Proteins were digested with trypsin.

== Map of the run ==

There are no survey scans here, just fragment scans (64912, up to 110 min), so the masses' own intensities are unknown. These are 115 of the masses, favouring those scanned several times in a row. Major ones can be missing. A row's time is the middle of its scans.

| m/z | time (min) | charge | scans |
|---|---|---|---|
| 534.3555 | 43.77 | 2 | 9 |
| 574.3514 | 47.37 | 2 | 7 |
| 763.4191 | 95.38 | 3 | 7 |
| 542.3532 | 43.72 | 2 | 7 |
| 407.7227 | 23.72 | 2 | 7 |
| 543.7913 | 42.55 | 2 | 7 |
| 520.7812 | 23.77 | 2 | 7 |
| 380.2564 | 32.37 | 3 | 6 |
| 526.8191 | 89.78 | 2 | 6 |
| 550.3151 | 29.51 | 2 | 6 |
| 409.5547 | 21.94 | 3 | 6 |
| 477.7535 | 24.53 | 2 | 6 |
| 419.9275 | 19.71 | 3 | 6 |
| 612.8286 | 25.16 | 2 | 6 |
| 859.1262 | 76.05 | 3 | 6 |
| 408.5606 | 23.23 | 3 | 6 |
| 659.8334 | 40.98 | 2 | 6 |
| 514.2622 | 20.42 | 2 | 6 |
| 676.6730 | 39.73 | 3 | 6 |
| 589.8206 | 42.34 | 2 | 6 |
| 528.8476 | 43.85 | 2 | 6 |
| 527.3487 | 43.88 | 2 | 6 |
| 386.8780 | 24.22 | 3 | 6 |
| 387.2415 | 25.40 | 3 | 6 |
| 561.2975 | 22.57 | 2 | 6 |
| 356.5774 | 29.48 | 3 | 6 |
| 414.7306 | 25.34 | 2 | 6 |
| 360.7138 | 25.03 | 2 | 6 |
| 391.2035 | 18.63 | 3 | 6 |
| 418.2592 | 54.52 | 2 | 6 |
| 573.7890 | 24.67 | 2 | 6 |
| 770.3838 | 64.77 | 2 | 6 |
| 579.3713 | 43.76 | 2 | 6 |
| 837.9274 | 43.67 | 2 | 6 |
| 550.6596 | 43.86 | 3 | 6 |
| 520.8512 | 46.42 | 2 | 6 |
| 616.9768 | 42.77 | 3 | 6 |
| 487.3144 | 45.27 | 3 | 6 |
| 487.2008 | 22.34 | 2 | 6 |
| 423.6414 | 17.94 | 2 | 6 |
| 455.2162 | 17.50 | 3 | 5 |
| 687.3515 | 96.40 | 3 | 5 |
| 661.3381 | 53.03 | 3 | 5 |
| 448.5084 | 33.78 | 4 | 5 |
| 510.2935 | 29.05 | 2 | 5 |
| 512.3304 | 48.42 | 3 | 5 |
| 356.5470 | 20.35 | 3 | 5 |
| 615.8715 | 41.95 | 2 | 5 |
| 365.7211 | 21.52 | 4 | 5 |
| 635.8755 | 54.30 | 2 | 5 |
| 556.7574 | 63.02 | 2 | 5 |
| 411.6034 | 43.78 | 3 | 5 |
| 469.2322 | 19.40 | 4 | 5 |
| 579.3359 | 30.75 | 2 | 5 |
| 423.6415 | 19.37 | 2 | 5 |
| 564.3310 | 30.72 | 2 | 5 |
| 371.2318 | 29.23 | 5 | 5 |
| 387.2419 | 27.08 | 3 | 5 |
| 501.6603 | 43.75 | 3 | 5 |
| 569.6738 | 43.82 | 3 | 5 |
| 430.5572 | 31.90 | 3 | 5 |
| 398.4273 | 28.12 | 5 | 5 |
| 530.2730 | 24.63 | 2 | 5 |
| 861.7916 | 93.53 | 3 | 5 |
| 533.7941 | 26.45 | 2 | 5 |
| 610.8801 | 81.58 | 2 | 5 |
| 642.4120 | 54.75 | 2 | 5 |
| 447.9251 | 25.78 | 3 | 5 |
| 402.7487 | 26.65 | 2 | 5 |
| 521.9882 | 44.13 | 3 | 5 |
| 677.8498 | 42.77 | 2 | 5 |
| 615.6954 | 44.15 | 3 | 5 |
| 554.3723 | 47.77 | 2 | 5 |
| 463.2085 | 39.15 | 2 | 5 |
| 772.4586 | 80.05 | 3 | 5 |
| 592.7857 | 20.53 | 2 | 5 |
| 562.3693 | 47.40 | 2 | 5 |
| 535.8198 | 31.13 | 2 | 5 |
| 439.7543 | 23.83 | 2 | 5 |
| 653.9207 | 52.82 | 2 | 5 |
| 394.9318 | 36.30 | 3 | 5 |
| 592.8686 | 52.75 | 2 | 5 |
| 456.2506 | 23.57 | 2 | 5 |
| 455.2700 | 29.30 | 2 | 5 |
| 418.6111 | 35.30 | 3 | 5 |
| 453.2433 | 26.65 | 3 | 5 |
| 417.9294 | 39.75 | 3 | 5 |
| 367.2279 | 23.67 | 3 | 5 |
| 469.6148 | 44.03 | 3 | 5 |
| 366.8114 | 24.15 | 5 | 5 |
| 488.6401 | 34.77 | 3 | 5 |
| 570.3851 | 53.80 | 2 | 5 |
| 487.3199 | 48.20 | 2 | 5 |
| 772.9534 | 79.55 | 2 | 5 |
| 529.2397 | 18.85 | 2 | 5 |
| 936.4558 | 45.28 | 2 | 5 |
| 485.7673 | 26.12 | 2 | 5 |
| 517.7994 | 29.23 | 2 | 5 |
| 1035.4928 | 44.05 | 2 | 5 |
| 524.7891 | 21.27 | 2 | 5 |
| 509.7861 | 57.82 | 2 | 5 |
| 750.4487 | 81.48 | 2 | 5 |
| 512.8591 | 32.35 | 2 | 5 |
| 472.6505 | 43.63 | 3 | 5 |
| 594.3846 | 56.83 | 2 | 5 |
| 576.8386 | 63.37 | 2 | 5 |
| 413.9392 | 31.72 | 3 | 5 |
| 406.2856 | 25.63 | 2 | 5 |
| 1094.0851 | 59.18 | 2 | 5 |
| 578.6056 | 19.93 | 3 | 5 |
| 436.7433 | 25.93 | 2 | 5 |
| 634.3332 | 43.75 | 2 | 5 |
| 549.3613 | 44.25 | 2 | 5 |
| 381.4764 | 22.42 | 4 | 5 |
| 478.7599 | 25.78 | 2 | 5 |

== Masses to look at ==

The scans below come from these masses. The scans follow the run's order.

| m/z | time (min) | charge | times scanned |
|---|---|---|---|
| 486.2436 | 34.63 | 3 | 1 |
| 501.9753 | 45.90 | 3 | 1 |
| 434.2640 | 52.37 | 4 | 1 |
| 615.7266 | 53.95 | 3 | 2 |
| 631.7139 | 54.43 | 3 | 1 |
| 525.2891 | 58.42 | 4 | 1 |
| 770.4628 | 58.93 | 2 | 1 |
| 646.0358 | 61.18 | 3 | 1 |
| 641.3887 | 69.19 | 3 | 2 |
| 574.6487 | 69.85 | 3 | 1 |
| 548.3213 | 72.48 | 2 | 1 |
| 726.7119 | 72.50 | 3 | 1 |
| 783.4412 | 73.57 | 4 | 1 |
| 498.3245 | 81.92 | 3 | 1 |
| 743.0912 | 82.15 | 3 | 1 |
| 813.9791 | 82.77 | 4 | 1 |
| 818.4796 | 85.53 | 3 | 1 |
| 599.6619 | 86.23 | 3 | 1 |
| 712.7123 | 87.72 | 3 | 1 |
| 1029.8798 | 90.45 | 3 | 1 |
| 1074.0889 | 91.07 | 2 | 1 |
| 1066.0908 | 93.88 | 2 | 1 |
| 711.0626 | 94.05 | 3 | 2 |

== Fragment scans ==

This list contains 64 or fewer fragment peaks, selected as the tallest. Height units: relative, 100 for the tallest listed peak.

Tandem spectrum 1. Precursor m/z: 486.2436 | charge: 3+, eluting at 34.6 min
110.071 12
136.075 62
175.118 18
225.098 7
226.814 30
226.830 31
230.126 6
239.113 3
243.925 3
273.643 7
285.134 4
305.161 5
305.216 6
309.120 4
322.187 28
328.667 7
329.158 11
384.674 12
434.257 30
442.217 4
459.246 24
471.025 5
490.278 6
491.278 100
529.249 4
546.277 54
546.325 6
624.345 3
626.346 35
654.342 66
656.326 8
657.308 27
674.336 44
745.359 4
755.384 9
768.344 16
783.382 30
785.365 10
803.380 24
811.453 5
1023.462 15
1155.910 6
Top candidate: (+304.21)-EGYEQSHFR
Certainty: 99%
Identified fragments: y1+ at 175.118, y2+ at 322.187, y3+ at 459.246, y3++ at 230.126, y4+ at 546.277, y4++ at 273.643, y5+ at 674.336, y6+ at 803.380, y8+ at 1023.462, b1+ at 434.257, b2+ at 491.278, b3+ at 654.342, b4+ at 783.382, y2-NH3+ at 305.161, y3-NH3+ at 442.217, y4-NH3+ at 529.249, y5-H2O+ at 656.326, y5-NH3+ at 657.308, y5-H2O++ at 328.667, y5-NH3++ at 329.158, y6-H2O+ at 785.365, a3+ at 626.346, a4+ at 755.384, internal SH at 225.098, internal HF at 285.134, imm H at 110.071, imm Y at 136.075, whole tag at 305.216

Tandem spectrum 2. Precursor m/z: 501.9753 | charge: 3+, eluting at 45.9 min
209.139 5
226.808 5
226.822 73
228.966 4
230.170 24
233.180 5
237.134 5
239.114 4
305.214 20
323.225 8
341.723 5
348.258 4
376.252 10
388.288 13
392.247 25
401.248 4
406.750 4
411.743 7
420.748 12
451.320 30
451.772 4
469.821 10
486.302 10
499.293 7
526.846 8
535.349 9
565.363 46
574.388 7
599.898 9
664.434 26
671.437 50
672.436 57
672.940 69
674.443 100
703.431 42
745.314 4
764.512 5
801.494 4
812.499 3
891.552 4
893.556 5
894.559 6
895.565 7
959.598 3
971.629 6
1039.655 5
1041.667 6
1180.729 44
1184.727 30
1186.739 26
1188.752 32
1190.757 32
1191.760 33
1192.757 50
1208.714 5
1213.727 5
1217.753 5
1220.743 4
Top candidate: (+304.21)-SPLTHVNK(+304.21)
Certainty: 99%
Identified fragments: y1+ at 451.320, y2+ at 565.363, y3+ at 664.434, y4+ at 801.494, y4++ at 401.248, y5++ at 451.772, b1+ at 392.247, b4+ at 703.431, b5++ at 420.748, b5-H2O++ at 411.743, a3+ at 574.388, whole tag at 305.214

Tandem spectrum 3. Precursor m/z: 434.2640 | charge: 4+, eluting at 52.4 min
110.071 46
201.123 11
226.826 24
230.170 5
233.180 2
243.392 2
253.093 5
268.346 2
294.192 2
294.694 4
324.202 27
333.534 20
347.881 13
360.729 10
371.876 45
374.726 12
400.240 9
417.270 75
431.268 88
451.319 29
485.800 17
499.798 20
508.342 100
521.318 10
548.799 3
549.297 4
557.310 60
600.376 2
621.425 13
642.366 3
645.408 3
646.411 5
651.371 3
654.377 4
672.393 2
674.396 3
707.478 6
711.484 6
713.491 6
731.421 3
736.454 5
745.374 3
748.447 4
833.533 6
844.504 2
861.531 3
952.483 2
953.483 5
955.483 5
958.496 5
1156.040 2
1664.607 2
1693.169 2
Top candidate: (+304.21)-RVGMLHDIGK(+304.21)
Certainty: 99%
Identified fragments: y1+ at 451.319, y2+ at 508.342, y3+ at 621.425, y4+ at 736.454, b4+ at 748.447, b4++ at 374.726, b5+ at 861.531, b5++ at 431.268, b6++ at 499.798, b6+++ at 333.534, b7++ at 557.310, b7+++ at 371.876, b9++ at 642.366, b3-NH3+ at 600.376, b4-NH3+ at 731.421, b5-NH3+ at 844.504, b7-NH3++ at 548.799, a5+ at 833.533, internal HD at 253.093, imm H at 110.071, b7-NH3++ 13C at 549.297

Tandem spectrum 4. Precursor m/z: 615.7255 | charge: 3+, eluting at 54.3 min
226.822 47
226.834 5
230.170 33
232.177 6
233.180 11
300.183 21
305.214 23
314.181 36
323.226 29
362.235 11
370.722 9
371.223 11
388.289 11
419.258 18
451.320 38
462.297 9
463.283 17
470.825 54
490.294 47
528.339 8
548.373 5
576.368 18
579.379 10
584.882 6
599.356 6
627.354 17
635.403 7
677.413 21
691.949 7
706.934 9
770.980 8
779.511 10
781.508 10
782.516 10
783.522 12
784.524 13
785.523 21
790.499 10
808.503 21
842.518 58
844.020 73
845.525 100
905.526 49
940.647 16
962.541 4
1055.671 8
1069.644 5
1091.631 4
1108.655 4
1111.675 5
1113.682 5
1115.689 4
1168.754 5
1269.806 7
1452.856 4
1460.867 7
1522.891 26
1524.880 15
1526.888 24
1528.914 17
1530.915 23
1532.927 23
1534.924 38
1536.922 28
Top candidate: (+304.21)-GTITIN(+0.98)GK(+304.21)K(+304.21)
Certainty: 99%
Identified fragments: y1+ at 451.320, y3+ at 940.647, y3++ at 470.825, y4+ at 1055.671, y4++ at 528.339, y5+ at 1168.754, y5++ at 584.882, y6+ at 1269.806, y6++ at 635.403, y7++ at 691.949, b1+ at 362.235, b2+ at 463.283, b3+ at 576.368, b4+ at 677.413, b5+ at 790.499, b6+ at 905.526, b7+ at 962.541, a3+ at 548.373, whole tag at 305.214

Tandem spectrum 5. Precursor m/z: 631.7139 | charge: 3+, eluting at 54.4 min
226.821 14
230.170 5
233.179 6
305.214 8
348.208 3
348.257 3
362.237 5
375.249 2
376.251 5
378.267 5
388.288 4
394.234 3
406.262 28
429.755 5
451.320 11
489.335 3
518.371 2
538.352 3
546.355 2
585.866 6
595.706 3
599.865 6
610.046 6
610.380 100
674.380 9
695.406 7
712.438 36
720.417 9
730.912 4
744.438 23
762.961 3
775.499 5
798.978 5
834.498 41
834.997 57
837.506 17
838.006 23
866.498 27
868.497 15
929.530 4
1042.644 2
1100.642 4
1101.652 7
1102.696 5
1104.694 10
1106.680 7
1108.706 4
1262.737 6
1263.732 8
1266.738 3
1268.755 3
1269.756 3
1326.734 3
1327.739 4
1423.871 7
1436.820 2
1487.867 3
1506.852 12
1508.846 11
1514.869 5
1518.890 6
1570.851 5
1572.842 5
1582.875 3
Top candidate: (+304.21)-TPGNIAAIRPM(+15.99)K(+304.21)
Certainty: 99%
Identified fragments: y1+ at 451.320, y3+ at 695.406, y3++ at 348.208, y8++ at 610.380, y11+ at 1487.867, y11++ at 744.438, b1+ at 406.262, b4+ at 674.380, b7+ at 929.530, b9++ at 599.865, y11-CH4SO+ at 1423.871, y11-CH4SO++ at 712.438, a1+ at 378.267, whole tag at 305.214

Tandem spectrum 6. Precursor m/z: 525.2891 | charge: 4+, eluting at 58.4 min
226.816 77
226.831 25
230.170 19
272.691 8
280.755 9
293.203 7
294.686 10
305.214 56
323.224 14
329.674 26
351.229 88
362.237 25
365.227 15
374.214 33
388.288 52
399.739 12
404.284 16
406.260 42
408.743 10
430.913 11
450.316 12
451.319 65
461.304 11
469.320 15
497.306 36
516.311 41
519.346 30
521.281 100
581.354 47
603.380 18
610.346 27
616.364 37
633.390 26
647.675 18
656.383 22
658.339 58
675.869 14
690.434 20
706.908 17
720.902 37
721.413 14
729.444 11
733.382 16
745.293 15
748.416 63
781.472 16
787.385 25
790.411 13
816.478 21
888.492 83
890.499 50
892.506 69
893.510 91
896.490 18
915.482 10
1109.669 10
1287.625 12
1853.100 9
Top candidate: (+304.21)-TLNDMK(+304.21)EHFAQR
Certainty: 99%
Identified fragments: y3+ at 374.214, y4+ at 521.281, y5+ at 658.339, y5++ at 329.674, y6+ at 787.385, y7++ at 610.346, y8++ at 675.869, y9++ at 733.382, b1+ at 406.260, b2+ at 519.346, b3+ at 633.390, b4+ at 748.416, b6++ at 656.383, b7++ at 720.902, b3-NH3+ at 616.364, whole tag at 305.214

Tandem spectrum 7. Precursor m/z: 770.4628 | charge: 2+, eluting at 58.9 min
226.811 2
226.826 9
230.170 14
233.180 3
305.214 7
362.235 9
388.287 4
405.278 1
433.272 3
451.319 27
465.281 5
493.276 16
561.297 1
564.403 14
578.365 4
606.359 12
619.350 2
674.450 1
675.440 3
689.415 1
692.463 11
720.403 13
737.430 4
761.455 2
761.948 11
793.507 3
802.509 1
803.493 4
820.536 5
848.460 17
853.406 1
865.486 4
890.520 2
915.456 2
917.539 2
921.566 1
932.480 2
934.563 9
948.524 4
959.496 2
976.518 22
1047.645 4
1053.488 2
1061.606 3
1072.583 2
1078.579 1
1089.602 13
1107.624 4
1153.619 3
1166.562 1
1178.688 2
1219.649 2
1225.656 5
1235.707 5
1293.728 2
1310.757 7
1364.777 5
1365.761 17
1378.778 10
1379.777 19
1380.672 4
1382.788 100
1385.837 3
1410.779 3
Top candidate: (+304.21)-GMLNQQLK(+304.21)
Certainty: 99%
Identified fragments: y1+ at 451.319, y2+ at 564.403, y3+ at 692.463, y5+ at 934.563, y6+ at 1047.645, y7+ at 1178.688, b1+ at 362.235, b2+ at 493.276, b3+ at 606.359, b4+ at 720.403, b5+ at 848.460, b6+ at 976.518, b7+ at 1089.602, y3-H2O+ at 674.450, y3-NH3+ at 675.440, y4-H2O+ at 802.509, y4-NH3+ at 803.493, y5-NH3+ at 917.539, b6-NH3+ at 959.496, b7-NH3+ at 1072.583, a2+ at 465.281, a3+ at 578.365, a6+ at 948.524, a7+ at 1061.606, parent-H2O++ at 761.455, parent-NH3++ at 761.948, whole tag at 305.214
Further peaks fit a co-eluting peptide: (+304.21)-AIAEYESEVAR, 2+, precursor 771.41. Ions: y5+ at 561.297, b4+ at 689.415, y7+ at 853.406, y9+ at 1053.488, y10+ at 1166.562

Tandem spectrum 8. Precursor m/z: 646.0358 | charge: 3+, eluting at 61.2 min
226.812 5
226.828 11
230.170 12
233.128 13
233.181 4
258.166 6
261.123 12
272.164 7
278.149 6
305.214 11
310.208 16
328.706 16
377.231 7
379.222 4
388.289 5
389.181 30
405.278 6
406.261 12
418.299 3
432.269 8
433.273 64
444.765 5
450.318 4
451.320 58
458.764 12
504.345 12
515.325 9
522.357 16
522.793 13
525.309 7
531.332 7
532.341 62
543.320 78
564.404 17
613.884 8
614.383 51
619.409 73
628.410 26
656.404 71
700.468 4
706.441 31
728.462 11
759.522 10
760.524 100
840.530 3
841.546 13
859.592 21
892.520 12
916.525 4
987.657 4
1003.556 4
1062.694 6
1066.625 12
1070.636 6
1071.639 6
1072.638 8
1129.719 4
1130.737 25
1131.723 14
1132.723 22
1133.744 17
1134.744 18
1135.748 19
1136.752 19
Top candidate: (+304.21)-THIPYQWSPAK(+304.21)
Certainty: 99%
Identified fragments: y1+ at 451.320, y2+ at 522.357, y3+ at 619.409, y3++ at 310.208, y4+ at 706.441, y5+ at 892.520, b1+ at 406.261, b2+ at 543.320, b2++ at 272.164, b3+ at 656.404, b3++ at 328.706, b4++ at 377.231, b5+ at 916.525, b5++ at 458.764, b6++ at 522.793, y2-H2O+ at 504.345, y6-NH3+ at 1003.556, b2-H2O+ at 525.309, a2+ at 515.325, a3+ at 628.410, internal PY-CO at 233.128, internal PY at 261.123, internal PYQ at 389.181, whole tag at 305.214

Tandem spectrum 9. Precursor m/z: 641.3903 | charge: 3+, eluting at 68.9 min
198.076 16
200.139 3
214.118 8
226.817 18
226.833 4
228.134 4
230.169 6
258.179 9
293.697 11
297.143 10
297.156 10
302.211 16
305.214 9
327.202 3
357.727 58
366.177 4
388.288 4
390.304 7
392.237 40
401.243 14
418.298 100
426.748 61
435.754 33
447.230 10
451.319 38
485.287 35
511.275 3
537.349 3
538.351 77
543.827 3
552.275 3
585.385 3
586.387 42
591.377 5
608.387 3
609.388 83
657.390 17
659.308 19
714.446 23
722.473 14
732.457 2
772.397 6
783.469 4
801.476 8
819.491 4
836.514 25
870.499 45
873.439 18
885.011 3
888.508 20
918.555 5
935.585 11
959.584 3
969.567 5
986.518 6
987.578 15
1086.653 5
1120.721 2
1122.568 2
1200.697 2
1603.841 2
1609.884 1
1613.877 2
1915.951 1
Top candidate: (+304.21)-IPAQSSVVNLASK(+304.21)
Certainty: 99%
Identified fragments: y1+ at 451.319, y2+ at 538.351, y3+ at 609.388, y4+ at 722.473, y5+ at 836.514, y6+ at 935.585, b1+ at 418.298, b3+ at 586.387, b4+ at 714.446, b5+ at 801.476, b6+ at 888.508, b7+ at 987.578, b8+ at 1086.653, b9+ at 1200.697, y3-H2O+ at 591.377, y5-NH3+ at 819.491, y6-NH3+ at 918.555, b5-H2O+ at 783.469, b6-H2O+ at 870.499, b7-H2O+ at 969.567, a1+ at 390.304, a7+ at 959.584, internal NL-CO at 200.139, internal VN at 214.118, internal NL at 228.134, internal PAQ at 297.156, internal VNL at 327.202, whole tag at 305.214

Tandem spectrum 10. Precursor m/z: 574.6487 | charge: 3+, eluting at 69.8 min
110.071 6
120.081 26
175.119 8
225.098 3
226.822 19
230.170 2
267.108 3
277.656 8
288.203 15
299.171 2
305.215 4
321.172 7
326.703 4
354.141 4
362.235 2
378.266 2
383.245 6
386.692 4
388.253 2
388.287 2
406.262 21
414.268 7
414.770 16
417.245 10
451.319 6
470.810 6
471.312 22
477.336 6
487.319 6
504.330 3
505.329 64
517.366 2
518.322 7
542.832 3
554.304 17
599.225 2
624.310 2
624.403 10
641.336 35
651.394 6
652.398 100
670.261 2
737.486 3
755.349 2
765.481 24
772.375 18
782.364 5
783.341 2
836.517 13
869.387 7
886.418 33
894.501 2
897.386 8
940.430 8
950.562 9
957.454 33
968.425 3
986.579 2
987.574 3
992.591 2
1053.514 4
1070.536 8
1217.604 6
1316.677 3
Top candidate: (+304.21)-TVFLANMSHEIR
Certainty: 99%
Identified fragments: y1+ at 175.119, y2+ at 288.203, y3+ at 417.245, y4+ at 554.304, y4++ at 277.656, y5+ at 641.336, y5++ at 321.172, y6+ at 772.375, y6++ at 386.692, y7+ at 886.418, y8+ at 957.454, y9+ at 1070.536, y10+ at 1217.604, y11+ at 1316.677, b1+ at 406.262, b2+ at 505.329, b3+ at 652.398, b4+ at 765.481, b5+ at 836.517, b6+ at 950.562, y5-NH3+ at 624.310, y6-NH3+ at 755.349, y7-NH3+ at 869.387, y8-NH3+ at 940.430, y9-NH3+ at 1053.514, b2-H2O+ at 487.319, a1+ at 378.266, a2+ at 477.336, a3+ at 624.403, a4+ at 737.486, internal SH at 225.098, internal HE at 267.108, internal LAN at 299.171, internal SHE at 354.141, imm H at 110.071, imm F at 120.081, whole tag at 305.215

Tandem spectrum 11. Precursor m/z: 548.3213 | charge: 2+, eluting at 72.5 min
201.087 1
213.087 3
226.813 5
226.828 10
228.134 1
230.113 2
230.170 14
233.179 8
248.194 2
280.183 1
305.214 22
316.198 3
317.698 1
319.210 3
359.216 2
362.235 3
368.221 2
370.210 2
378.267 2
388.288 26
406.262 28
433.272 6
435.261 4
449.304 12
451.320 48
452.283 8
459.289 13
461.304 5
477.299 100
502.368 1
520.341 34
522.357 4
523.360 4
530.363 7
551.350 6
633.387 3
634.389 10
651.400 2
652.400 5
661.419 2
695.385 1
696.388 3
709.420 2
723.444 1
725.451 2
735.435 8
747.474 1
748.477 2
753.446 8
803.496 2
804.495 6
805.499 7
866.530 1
Top candidate: (+304.21)-FVTTINP
Certainty: 90%
Identified fragments: y2+ at 230.113, b1+ at 452.283, b2+ at 551.350, b3+ at 652.400, b4+ at 753.446, b5+ at 866.530, y2-NH3+ at 213.087, b3-H2O+ at 634.389, b4-H2O+ at 735.435, a2+ at 523.360, a4+ at 725.451, whole tag at 305.214

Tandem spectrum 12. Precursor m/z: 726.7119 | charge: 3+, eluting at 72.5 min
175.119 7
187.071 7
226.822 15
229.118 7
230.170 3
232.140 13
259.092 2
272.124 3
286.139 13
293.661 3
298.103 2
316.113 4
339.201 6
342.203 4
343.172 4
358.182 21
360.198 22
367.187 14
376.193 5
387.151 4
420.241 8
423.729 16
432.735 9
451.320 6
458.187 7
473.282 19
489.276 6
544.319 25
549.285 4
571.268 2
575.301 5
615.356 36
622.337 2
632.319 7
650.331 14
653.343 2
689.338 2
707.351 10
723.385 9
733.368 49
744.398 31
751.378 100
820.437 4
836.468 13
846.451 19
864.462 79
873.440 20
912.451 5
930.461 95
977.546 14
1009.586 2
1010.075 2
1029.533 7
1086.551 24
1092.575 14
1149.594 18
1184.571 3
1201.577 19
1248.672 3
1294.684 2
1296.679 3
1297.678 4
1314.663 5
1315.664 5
Top candidate: unassigned

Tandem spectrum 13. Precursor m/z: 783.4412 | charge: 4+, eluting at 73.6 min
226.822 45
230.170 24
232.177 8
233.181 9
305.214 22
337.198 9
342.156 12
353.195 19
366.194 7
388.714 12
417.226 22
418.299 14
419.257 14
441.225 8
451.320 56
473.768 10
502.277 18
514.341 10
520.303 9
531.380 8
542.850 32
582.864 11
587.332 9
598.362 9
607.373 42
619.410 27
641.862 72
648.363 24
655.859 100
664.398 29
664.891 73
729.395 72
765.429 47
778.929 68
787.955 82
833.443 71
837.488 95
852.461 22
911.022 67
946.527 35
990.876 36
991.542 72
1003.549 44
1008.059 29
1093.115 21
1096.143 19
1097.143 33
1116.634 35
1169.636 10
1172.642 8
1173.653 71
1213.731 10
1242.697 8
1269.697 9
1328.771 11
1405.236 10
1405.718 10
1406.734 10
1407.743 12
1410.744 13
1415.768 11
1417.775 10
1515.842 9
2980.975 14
Top candidate: (+304.21)-NTQGAGIGLGHFVFVDEGGSK(+304.21)K(+304.21)
Certainty: 99%
Identified fragments: y1+ at 451.320, y4++ at 514.341, y5++ at 542.850, y6+ at 1213.731, y6++ at 607.373, y7+ at 1328.771, y7++ at 664.891, y9++ at 787.955, y10++ at 837.488, y11++ at 911.022, y13++ at 1008.059, y15++ at 1093.115, b1+ at 419.257, b2+ at 520.303, b3+ at 648.363, b6+ at 833.443, b7+ at 946.527, b8+ at 1003.549, b9+ at 1116.634, b10+ at 1173.653, b11++ at 655.859, b12++ at 729.395, b13++ at 778.929, b14++ at 852.461, y6-H2O++ at 598.362, internal GHF at 342.156, internal GHFV at 441.225, whole tag at 305.214

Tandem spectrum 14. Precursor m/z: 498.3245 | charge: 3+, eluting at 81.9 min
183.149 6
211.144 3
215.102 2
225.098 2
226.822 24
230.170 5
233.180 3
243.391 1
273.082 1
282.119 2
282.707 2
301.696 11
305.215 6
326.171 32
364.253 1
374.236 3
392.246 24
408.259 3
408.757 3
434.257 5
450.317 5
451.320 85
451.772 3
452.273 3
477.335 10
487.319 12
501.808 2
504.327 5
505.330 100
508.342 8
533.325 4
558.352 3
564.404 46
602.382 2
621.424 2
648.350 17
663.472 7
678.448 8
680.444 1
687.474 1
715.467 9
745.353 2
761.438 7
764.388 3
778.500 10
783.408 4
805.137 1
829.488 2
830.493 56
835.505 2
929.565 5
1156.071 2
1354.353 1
Top candidate: (+304.21)-SLPIDVLK(+304.21)
Certainty: 99%
Identified fragments: y1+ at 451.320, y2+ at 564.404, y2++ at 282.707, y3+ at 663.472, y4+ at 778.500, b1+ at 392.246, b2+ at 505.330, b3+ at 602.382, b4+ at 715.467, b5+ at 830.493, b6+ at 929.565, b2-H2O+ at 487.319, a1+ at 364.253, a2+ at 477.335, a4+ at 687.474, internal LP-CO at 183.149, internal LP at 211.144, internal DV at 215.102, internal PID at 326.171, whole tag at 305.215
Further peaks fit a co-eluting peptide: (+304.21)-EVDLLLVSHGLGK(+304.21), 4+, precursor 497.81. Ions: y2+ at 508.342, b2+ at 533.325, y3+ at 621.424, b3+ at 648.350, y4+ at 678.448, b4+ at 761.438

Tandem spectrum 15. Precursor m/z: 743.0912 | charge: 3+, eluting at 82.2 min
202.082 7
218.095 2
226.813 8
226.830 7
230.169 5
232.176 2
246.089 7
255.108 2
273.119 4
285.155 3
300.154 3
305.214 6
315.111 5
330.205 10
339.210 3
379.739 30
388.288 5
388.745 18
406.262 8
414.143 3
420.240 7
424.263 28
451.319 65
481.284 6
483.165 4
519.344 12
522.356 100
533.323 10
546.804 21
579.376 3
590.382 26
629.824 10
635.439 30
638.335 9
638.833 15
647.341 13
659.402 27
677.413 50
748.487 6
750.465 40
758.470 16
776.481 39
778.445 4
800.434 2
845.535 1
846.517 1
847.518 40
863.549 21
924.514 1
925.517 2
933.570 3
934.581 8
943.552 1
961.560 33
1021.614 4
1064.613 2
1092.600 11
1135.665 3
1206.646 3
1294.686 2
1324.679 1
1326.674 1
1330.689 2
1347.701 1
Top candidate: (+304.21)-TLASVANMNSALDIAK(+304.21)
Certainty: 99%
Identified fragments: y1+ at 451.319, y2+ at 522.356, y3+ at 635.439, y4+ at 750.465, y5+ at 863.549, y6+ at 934.581, y7+ at 1021.614, y8+ at 1135.665, b1+ at 406.262, b2+ at 519.344, b3+ at 590.382, b4+ at 677.413, b5+ at 776.481, b6+ at 847.518, b7+ at 961.560, b8+ at 1092.600, b9+ at 1206.646, y5-H2O+ at 845.535, y5-NH3+ at 846.517, b4-H2O+ at 659.402, b5-H2O+ at 758.470, b7-H2O+ at 943.552, a5+ at 748.487, a7+ at 933.570, a8+ at 1064.613, internal NS at 202.082, internal NM-CO at 218.095, internal NM at 246.089, internal NSA-H2O at 255.108, internal NSA at 273.119, internal VAN at 285.155, internal ALD at 300.154, whole tag at 305.214

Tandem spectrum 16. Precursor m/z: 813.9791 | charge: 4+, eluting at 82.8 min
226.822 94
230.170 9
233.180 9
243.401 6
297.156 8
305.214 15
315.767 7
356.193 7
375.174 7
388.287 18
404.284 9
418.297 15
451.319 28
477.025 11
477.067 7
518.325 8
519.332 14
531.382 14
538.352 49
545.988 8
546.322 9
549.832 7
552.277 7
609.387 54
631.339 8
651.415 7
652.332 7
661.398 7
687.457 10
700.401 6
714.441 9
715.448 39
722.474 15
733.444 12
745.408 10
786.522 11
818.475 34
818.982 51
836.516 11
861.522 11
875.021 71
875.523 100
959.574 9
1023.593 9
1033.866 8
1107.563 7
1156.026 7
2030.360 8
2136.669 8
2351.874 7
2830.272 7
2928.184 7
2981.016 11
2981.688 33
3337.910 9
Relative to scan 9, this peptide measures about 1330.74 Da heavier. Recurring here: that scan's b1+, y1+, y2+, y3+, y4+ and y5+.
Top candidate: (+304.21)-LISDLENNK(+304.21)IPAQSSVVNLASK(+304.21)
Certainty: 90%
Identified fragments: y1+ at 451.319, y2+ at 538.352, y3+ at 609.387, y4+ at 722.474, y5+ at 836.516, b1+ at 418.297, b2+ at 531.382, b4+ at 733.444, b9++ at 818.475, b10++ at 875.021, internal PAQ at 297.156, internal NNK(+304.21) at 661.398, whole tag at 305.214, b9++ 13C at 818.982, b10++ 13C at 875.523

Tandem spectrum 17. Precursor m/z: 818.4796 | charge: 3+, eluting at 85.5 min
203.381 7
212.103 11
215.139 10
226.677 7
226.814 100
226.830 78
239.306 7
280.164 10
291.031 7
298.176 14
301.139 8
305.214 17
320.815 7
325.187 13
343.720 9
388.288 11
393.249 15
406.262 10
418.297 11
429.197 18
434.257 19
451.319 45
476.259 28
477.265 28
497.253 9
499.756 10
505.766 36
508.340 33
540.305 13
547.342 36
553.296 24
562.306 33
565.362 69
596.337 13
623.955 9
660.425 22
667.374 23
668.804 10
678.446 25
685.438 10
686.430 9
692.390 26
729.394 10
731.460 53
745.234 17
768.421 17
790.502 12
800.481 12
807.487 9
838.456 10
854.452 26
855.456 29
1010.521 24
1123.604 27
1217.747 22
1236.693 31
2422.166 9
Top candidate: (+304.21)-QYATQNIIPVTLELGGK(+304.21)
Certainty: 99%
Identified fragments: y1+ at 451.319, y2+ at 508.340, y3+ at 565.362, y4+ at 678.446, y5+ at 807.487, y9+ at 1217.747, b2+ at 596.337, b3+ at 667.374, b4+ at 768.421, b6+ at 1010.521, b7+ at 1123.604, b8+ at 1236.693, internal PVT-H2O at 280.164, internal PVT at 298.176, internal PVTLE at 540.305, whole tag at 305.214

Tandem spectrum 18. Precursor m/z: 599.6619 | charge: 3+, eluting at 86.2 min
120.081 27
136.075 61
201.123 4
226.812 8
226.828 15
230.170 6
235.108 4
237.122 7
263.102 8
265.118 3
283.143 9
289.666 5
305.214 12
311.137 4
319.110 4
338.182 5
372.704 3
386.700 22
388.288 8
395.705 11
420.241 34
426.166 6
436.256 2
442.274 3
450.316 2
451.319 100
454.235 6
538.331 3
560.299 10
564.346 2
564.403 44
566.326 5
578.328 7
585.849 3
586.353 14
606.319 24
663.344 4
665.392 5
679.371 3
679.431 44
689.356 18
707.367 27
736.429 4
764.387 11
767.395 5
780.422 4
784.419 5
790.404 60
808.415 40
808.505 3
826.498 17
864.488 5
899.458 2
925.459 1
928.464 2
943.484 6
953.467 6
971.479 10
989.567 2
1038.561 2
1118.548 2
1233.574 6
Top candidate: (+304.21)-DWTTYFDIK(+304.21)
Certainty: 99%
Identified fragments: y1+ at 451.319, y2+ at 564.403, y3+ at 679.431, y4+ at 826.498, y5+ at 989.567, b1+ at 420.241, b2+ at 606.319, b3+ at 707.367, b4+ at 808.415, b5+ at 971.479, b6+ at 1118.548, b7+ at 1233.574, b3-H2O+ at 689.356, b4-H2O+ at 790.404, b5-H2O+ at 953.467, a2+ at 578.328, a3+ at 679.371, a4+ at 780.422, a5+ at 943.484, internal FD-CO at 235.108, internal TY-CO at 237.122, internal FD at 263.102, internal TY at 265.118, internal YF-CO at 283.143, internal YF at 311.137, internal YFD at 426.166, imm F at 120.081, imm Y at 136.075, whole tag at 305.214

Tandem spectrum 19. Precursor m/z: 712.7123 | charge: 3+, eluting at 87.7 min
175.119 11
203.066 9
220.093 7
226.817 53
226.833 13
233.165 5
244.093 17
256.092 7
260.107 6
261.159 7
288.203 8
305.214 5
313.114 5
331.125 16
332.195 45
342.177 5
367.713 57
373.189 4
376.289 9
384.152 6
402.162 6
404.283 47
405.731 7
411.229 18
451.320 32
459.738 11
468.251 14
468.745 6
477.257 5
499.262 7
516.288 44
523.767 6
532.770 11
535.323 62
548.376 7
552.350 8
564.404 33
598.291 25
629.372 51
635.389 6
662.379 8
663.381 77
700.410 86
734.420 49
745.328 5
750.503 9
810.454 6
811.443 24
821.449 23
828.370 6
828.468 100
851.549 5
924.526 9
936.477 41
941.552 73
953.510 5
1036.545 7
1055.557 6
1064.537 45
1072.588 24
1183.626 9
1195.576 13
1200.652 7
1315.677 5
Top candidate: (+304.21)-VMQASDQMLQAINNLR
Certainty: 99%
Identified fragments: y1+ at 175.119, y2+ at 288.203, y4+ at 516.288, y5+ at 629.372, y6+ at 700.410, y7+ at 828.468, y8+ at 941.552, y9+ at 1072.588, y10+ at 1200.652, y11+ at 1315.677, b1+ at 404.283, b2+ at 535.323, b3+ at 663.381, b4+ at 734.420, b5+ at 821.449, b6+ at 936.477, b7+ at 1064.537, b8+ at 1195.576, y4-NH3+ at 499.262, y7-NH3+ at 811.443, y8-NH3+ at 924.526, y9-NH3+ at 1055.557, y10-NH3+ at 1183.626, a1+ at 376.289, a3+ at 635.389, a7+ at 1036.545, internal SD at 203.066, internal DQ at 244.093, internal MQ at 260.107, internal SDQ-H2O at 313.114, internal SDQ at 331.125, internal INN at 342.177, internal QML at 373.189, internal QASD at 402.162, whole tag at 305.214

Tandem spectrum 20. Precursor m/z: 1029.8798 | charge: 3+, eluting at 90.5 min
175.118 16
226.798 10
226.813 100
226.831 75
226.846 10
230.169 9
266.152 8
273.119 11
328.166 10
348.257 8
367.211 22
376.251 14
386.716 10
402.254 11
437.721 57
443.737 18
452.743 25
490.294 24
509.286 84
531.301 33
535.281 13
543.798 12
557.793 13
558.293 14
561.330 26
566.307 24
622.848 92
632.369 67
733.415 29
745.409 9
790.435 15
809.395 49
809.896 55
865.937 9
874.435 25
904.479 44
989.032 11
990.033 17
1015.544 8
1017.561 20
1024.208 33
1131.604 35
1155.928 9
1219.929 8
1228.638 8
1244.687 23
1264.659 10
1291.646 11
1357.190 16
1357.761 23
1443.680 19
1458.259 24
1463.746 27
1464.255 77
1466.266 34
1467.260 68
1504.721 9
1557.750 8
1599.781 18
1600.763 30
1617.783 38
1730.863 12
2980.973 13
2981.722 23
Top candidate: (+304.21)-ANAATGNLNILLPMVTSLDEVDEARR
Certainty: 90%
Identified fragments: y1+ at 175.118, y3+ at 402.254, y4+ at 531.301, y4++ at 266.152, y7+ at 874.435, y7++ at 437.721, y14+ at 1617.783, y14++ at 809.395, y15+ at 1730.863, y15++ at 865.937, y22++ at 1228.638, b1+ at 376.251, b2+ at 490.294, b3+ at 561.330, b4+ at 632.369, b5+ at 733.415, b6+ at 790.435, b7+ at 904.479, b8+ at 1017.561, b9+ at 1131.604, b10+ at 1244.687, b11+ at 1357.761, y14-H2O+ at 1599.781, y14-NH3+ at 1600.763, a1+ at 348.257, parent-NH3+++ at 1024.208, internal TGN at 273.119, internal PMV at 328.166, y14++ 13C at 809.896

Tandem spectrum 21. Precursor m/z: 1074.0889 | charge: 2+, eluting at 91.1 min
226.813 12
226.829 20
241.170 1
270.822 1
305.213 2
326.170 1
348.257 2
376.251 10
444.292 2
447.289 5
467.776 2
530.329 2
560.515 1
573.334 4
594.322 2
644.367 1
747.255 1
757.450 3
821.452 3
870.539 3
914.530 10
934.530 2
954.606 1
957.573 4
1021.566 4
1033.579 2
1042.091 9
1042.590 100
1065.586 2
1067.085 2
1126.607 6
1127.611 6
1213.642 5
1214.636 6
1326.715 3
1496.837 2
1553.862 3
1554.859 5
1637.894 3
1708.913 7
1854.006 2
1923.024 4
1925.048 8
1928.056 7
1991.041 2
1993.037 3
Top candidate: (+304.21)-AAM(+15.99)GGLLSPDIVEEVLGR
Certainty: 99%
Identified fragments: y4+ at 444.292, y5+ at 573.334, y8+ at 914.530, y10+ at 1126.607, y11+ at 1213.642, y12+ at 1326.715, y14+ at 1496.837, y15+ at 1553.862, b1+ at 376.251, b2+ at 447.289, b3+ at 594.322, b6+ at 821.452, b7+ at 934.530, b8+ at 1021.566, b3-CH4SO+ at 530.329, b5-CH4SO+ at 644.367, b6-CH4SO+ at 757.450, b7-CH4SO+ at 870.539, b8-CH4SO+ at 957.573, a1+ at 348.257, parent-CH4SO++ at 1042.091, parent-NH3++ at 1065.586, internal PDI at 326.170, whole tag at 305.213, y10+ 13C at 1127.611, y11+ 13C at 1214.636

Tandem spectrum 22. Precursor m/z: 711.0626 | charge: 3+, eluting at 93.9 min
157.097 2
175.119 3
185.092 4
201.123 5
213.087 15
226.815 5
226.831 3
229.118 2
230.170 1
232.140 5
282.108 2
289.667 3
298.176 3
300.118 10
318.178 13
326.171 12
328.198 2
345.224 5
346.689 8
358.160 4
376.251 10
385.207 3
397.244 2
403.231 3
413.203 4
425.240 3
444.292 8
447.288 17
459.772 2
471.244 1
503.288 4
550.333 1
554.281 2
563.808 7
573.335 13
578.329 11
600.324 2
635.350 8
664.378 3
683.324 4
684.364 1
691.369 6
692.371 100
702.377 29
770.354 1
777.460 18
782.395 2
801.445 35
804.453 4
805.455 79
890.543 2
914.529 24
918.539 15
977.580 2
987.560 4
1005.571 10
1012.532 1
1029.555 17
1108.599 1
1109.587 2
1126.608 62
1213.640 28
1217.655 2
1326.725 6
Relative to scan 21, the neutral mass is about 16.00 Da lighter. The peaks in common include scan 21's b1+, b2+, y4+, y5+, y8+, y10+, y11+ and y12+. Moved by the same mass: scan 21's b3+ to 578.329, b6+ to 805.455, b7+ to 918.539, b8+ to 1005.571.
Top candidate: (+304.21)-AAMGGLLSPDIVEEVLGR
Certainty: 99%
Identified fragments: y1+ at 175.119, y2+ at 232.140, y3+ at 345.224, y4+ at 444.292, y5+ at 573.335, y6+ at 702.377, y7+ at 801.445, y8+ at 914.529, y9+ at 1029.555, y10+ at 1126.608, y10++ at 563.808, y11+ at 1213.640, y12+ at 1326.725, b1+ at 376.251, b2+ at 447.288, b3+ at 578.329, b4+ at 635.350, b5+ at 692.371, b6+ at 805.455, b7+ at 918.539, b8+ at 1005.571, b10+ at 1217.655, y3-NH3+ at 328.198, y6-H2O+ at 684.364, y9-NH3+ at 1012.532, y10-H2O+ at 1108.599, y10-NH3+ at 1109.587, b8-H2O+ at 987.560, a3+ at 550.333, a5+ at 664.378, a6+ at 777.460, a7+ at 890.543, a8+ at 977.580, internal SP-CO at 157.097, internal SP at 185.092, internal LS at 201.123, internal PD at 213.087, internal DI at 229.118, internal SPD-H2O at 282.108, internal LSP at 298.176, internal SPD at 300.118, internal PDI at 326.171, internal VEE at 358.160, internal LSPD at 413.203, internal PDIV at 425.240, internal IVEE at 471.244, internal PDIVE at 554.281, internal PDIVEE at 683.324

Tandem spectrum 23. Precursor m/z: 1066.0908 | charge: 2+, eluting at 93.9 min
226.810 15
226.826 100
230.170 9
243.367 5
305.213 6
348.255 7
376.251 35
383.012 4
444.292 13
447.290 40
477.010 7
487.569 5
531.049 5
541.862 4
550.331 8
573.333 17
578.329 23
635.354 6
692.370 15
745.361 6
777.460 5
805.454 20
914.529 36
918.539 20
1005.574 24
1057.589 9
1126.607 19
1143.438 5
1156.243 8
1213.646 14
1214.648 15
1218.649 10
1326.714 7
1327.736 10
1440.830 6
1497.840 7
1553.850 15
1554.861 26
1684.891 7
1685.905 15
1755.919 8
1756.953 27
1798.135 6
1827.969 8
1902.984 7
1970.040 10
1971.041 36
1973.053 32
Same neutral mass as scan 22, at another charge and at about the same time. Shared peaks include scan 22's b7+, b8+, y4+, y5+, y8+, y10+, y11+ and y12+.
Top candidate: (+304.21)-AAMGGLLSPDIVEEVLGR
Certainty: 99%
Identified fragments: y4+ at 444.292, y5+ at 573.333, y8+ at 914.529, y10+ at 1126.607, y11+ at 1213.646, y12+ at 1326.714, y15+ at 1553.850, y16+ at 1684.891, y17+ at 1755.919, b1+ at 376.251, b2+ at 447.290, b3+ at 578.329, b4+ at 635.354, b5+ at 692.370, b6+ at 805.454, b7+ at 918.539, b8+ at 1005.574, a1+ at 348.255, a3+ at 550.331, a6+ at 777.460, whole tag at 305.213, y11+ 13C at 1214.648, y15+ 13C at 1554.861

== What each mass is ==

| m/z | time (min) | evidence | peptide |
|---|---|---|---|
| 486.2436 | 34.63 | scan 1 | (+304.21)-EGYEQSHFR |
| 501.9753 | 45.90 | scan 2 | (+304.21)-SPLTHVNK(+304.21) |
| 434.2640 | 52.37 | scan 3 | (+304.21)-RVGMLHDIGK(+304.21) |
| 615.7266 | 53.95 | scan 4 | (+304.21)-GTITIN(+0.98)GK(+304.21)K(+304.21) |
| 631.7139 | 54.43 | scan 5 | (+304.21)-TPGNIAAIRPM(+15.99)K(+304.21) |
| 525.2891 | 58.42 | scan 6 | (+304.21)-TLNDMK(+304.21)EHFAQR |
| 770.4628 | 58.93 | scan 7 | (+304.21)-GMLNQQLK(+304.21) |
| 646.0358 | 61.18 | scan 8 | (+304.21)-THIPYQWSPAK(+304.21) |
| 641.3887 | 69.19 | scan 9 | (+304.21)-IPAQSSVVNLASK(+304.21) |
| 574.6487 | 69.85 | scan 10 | (+304.21)-TVFLANMSHEIR |
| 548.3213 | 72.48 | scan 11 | (+304.21)-FVTTINP |
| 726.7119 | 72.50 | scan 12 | unassigned |
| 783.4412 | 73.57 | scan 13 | (+304.21)-NTQGAGIGLGHFVFVDEGGSK(+304.21)K(+304.21) |
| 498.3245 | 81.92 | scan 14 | (+304.21)-SLPIDVLK(+304.21) |
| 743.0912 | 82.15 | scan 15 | (+304.21)-TLASVANMNSALDIAK(+304.21) |
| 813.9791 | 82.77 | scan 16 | (+304.21)-LISDLENNK(+304.21)IPAQSSVVNLASK(+304.21) |
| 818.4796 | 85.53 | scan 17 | (+304.21)-QYATQNIIPVTLELGGK(+304.21) |
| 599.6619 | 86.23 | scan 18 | (+304.21)-DWTTYFDIK(+304.21) |
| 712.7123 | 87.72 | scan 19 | (+304.21)-VMQASDQMLQAINNLR |
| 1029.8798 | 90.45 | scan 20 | (+304.21)-ANAATGNLNILLPMVTSLDEVDEARR |
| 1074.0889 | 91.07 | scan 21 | (+304.21)-AAM(+15.99)GGLLSPDIVEEVLGR |
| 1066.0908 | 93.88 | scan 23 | (+304.21)-AAMGGLLSPDIVEEVLGR |
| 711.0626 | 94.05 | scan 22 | (+304.21)-AAMGGLLSPDIVEEVLGR |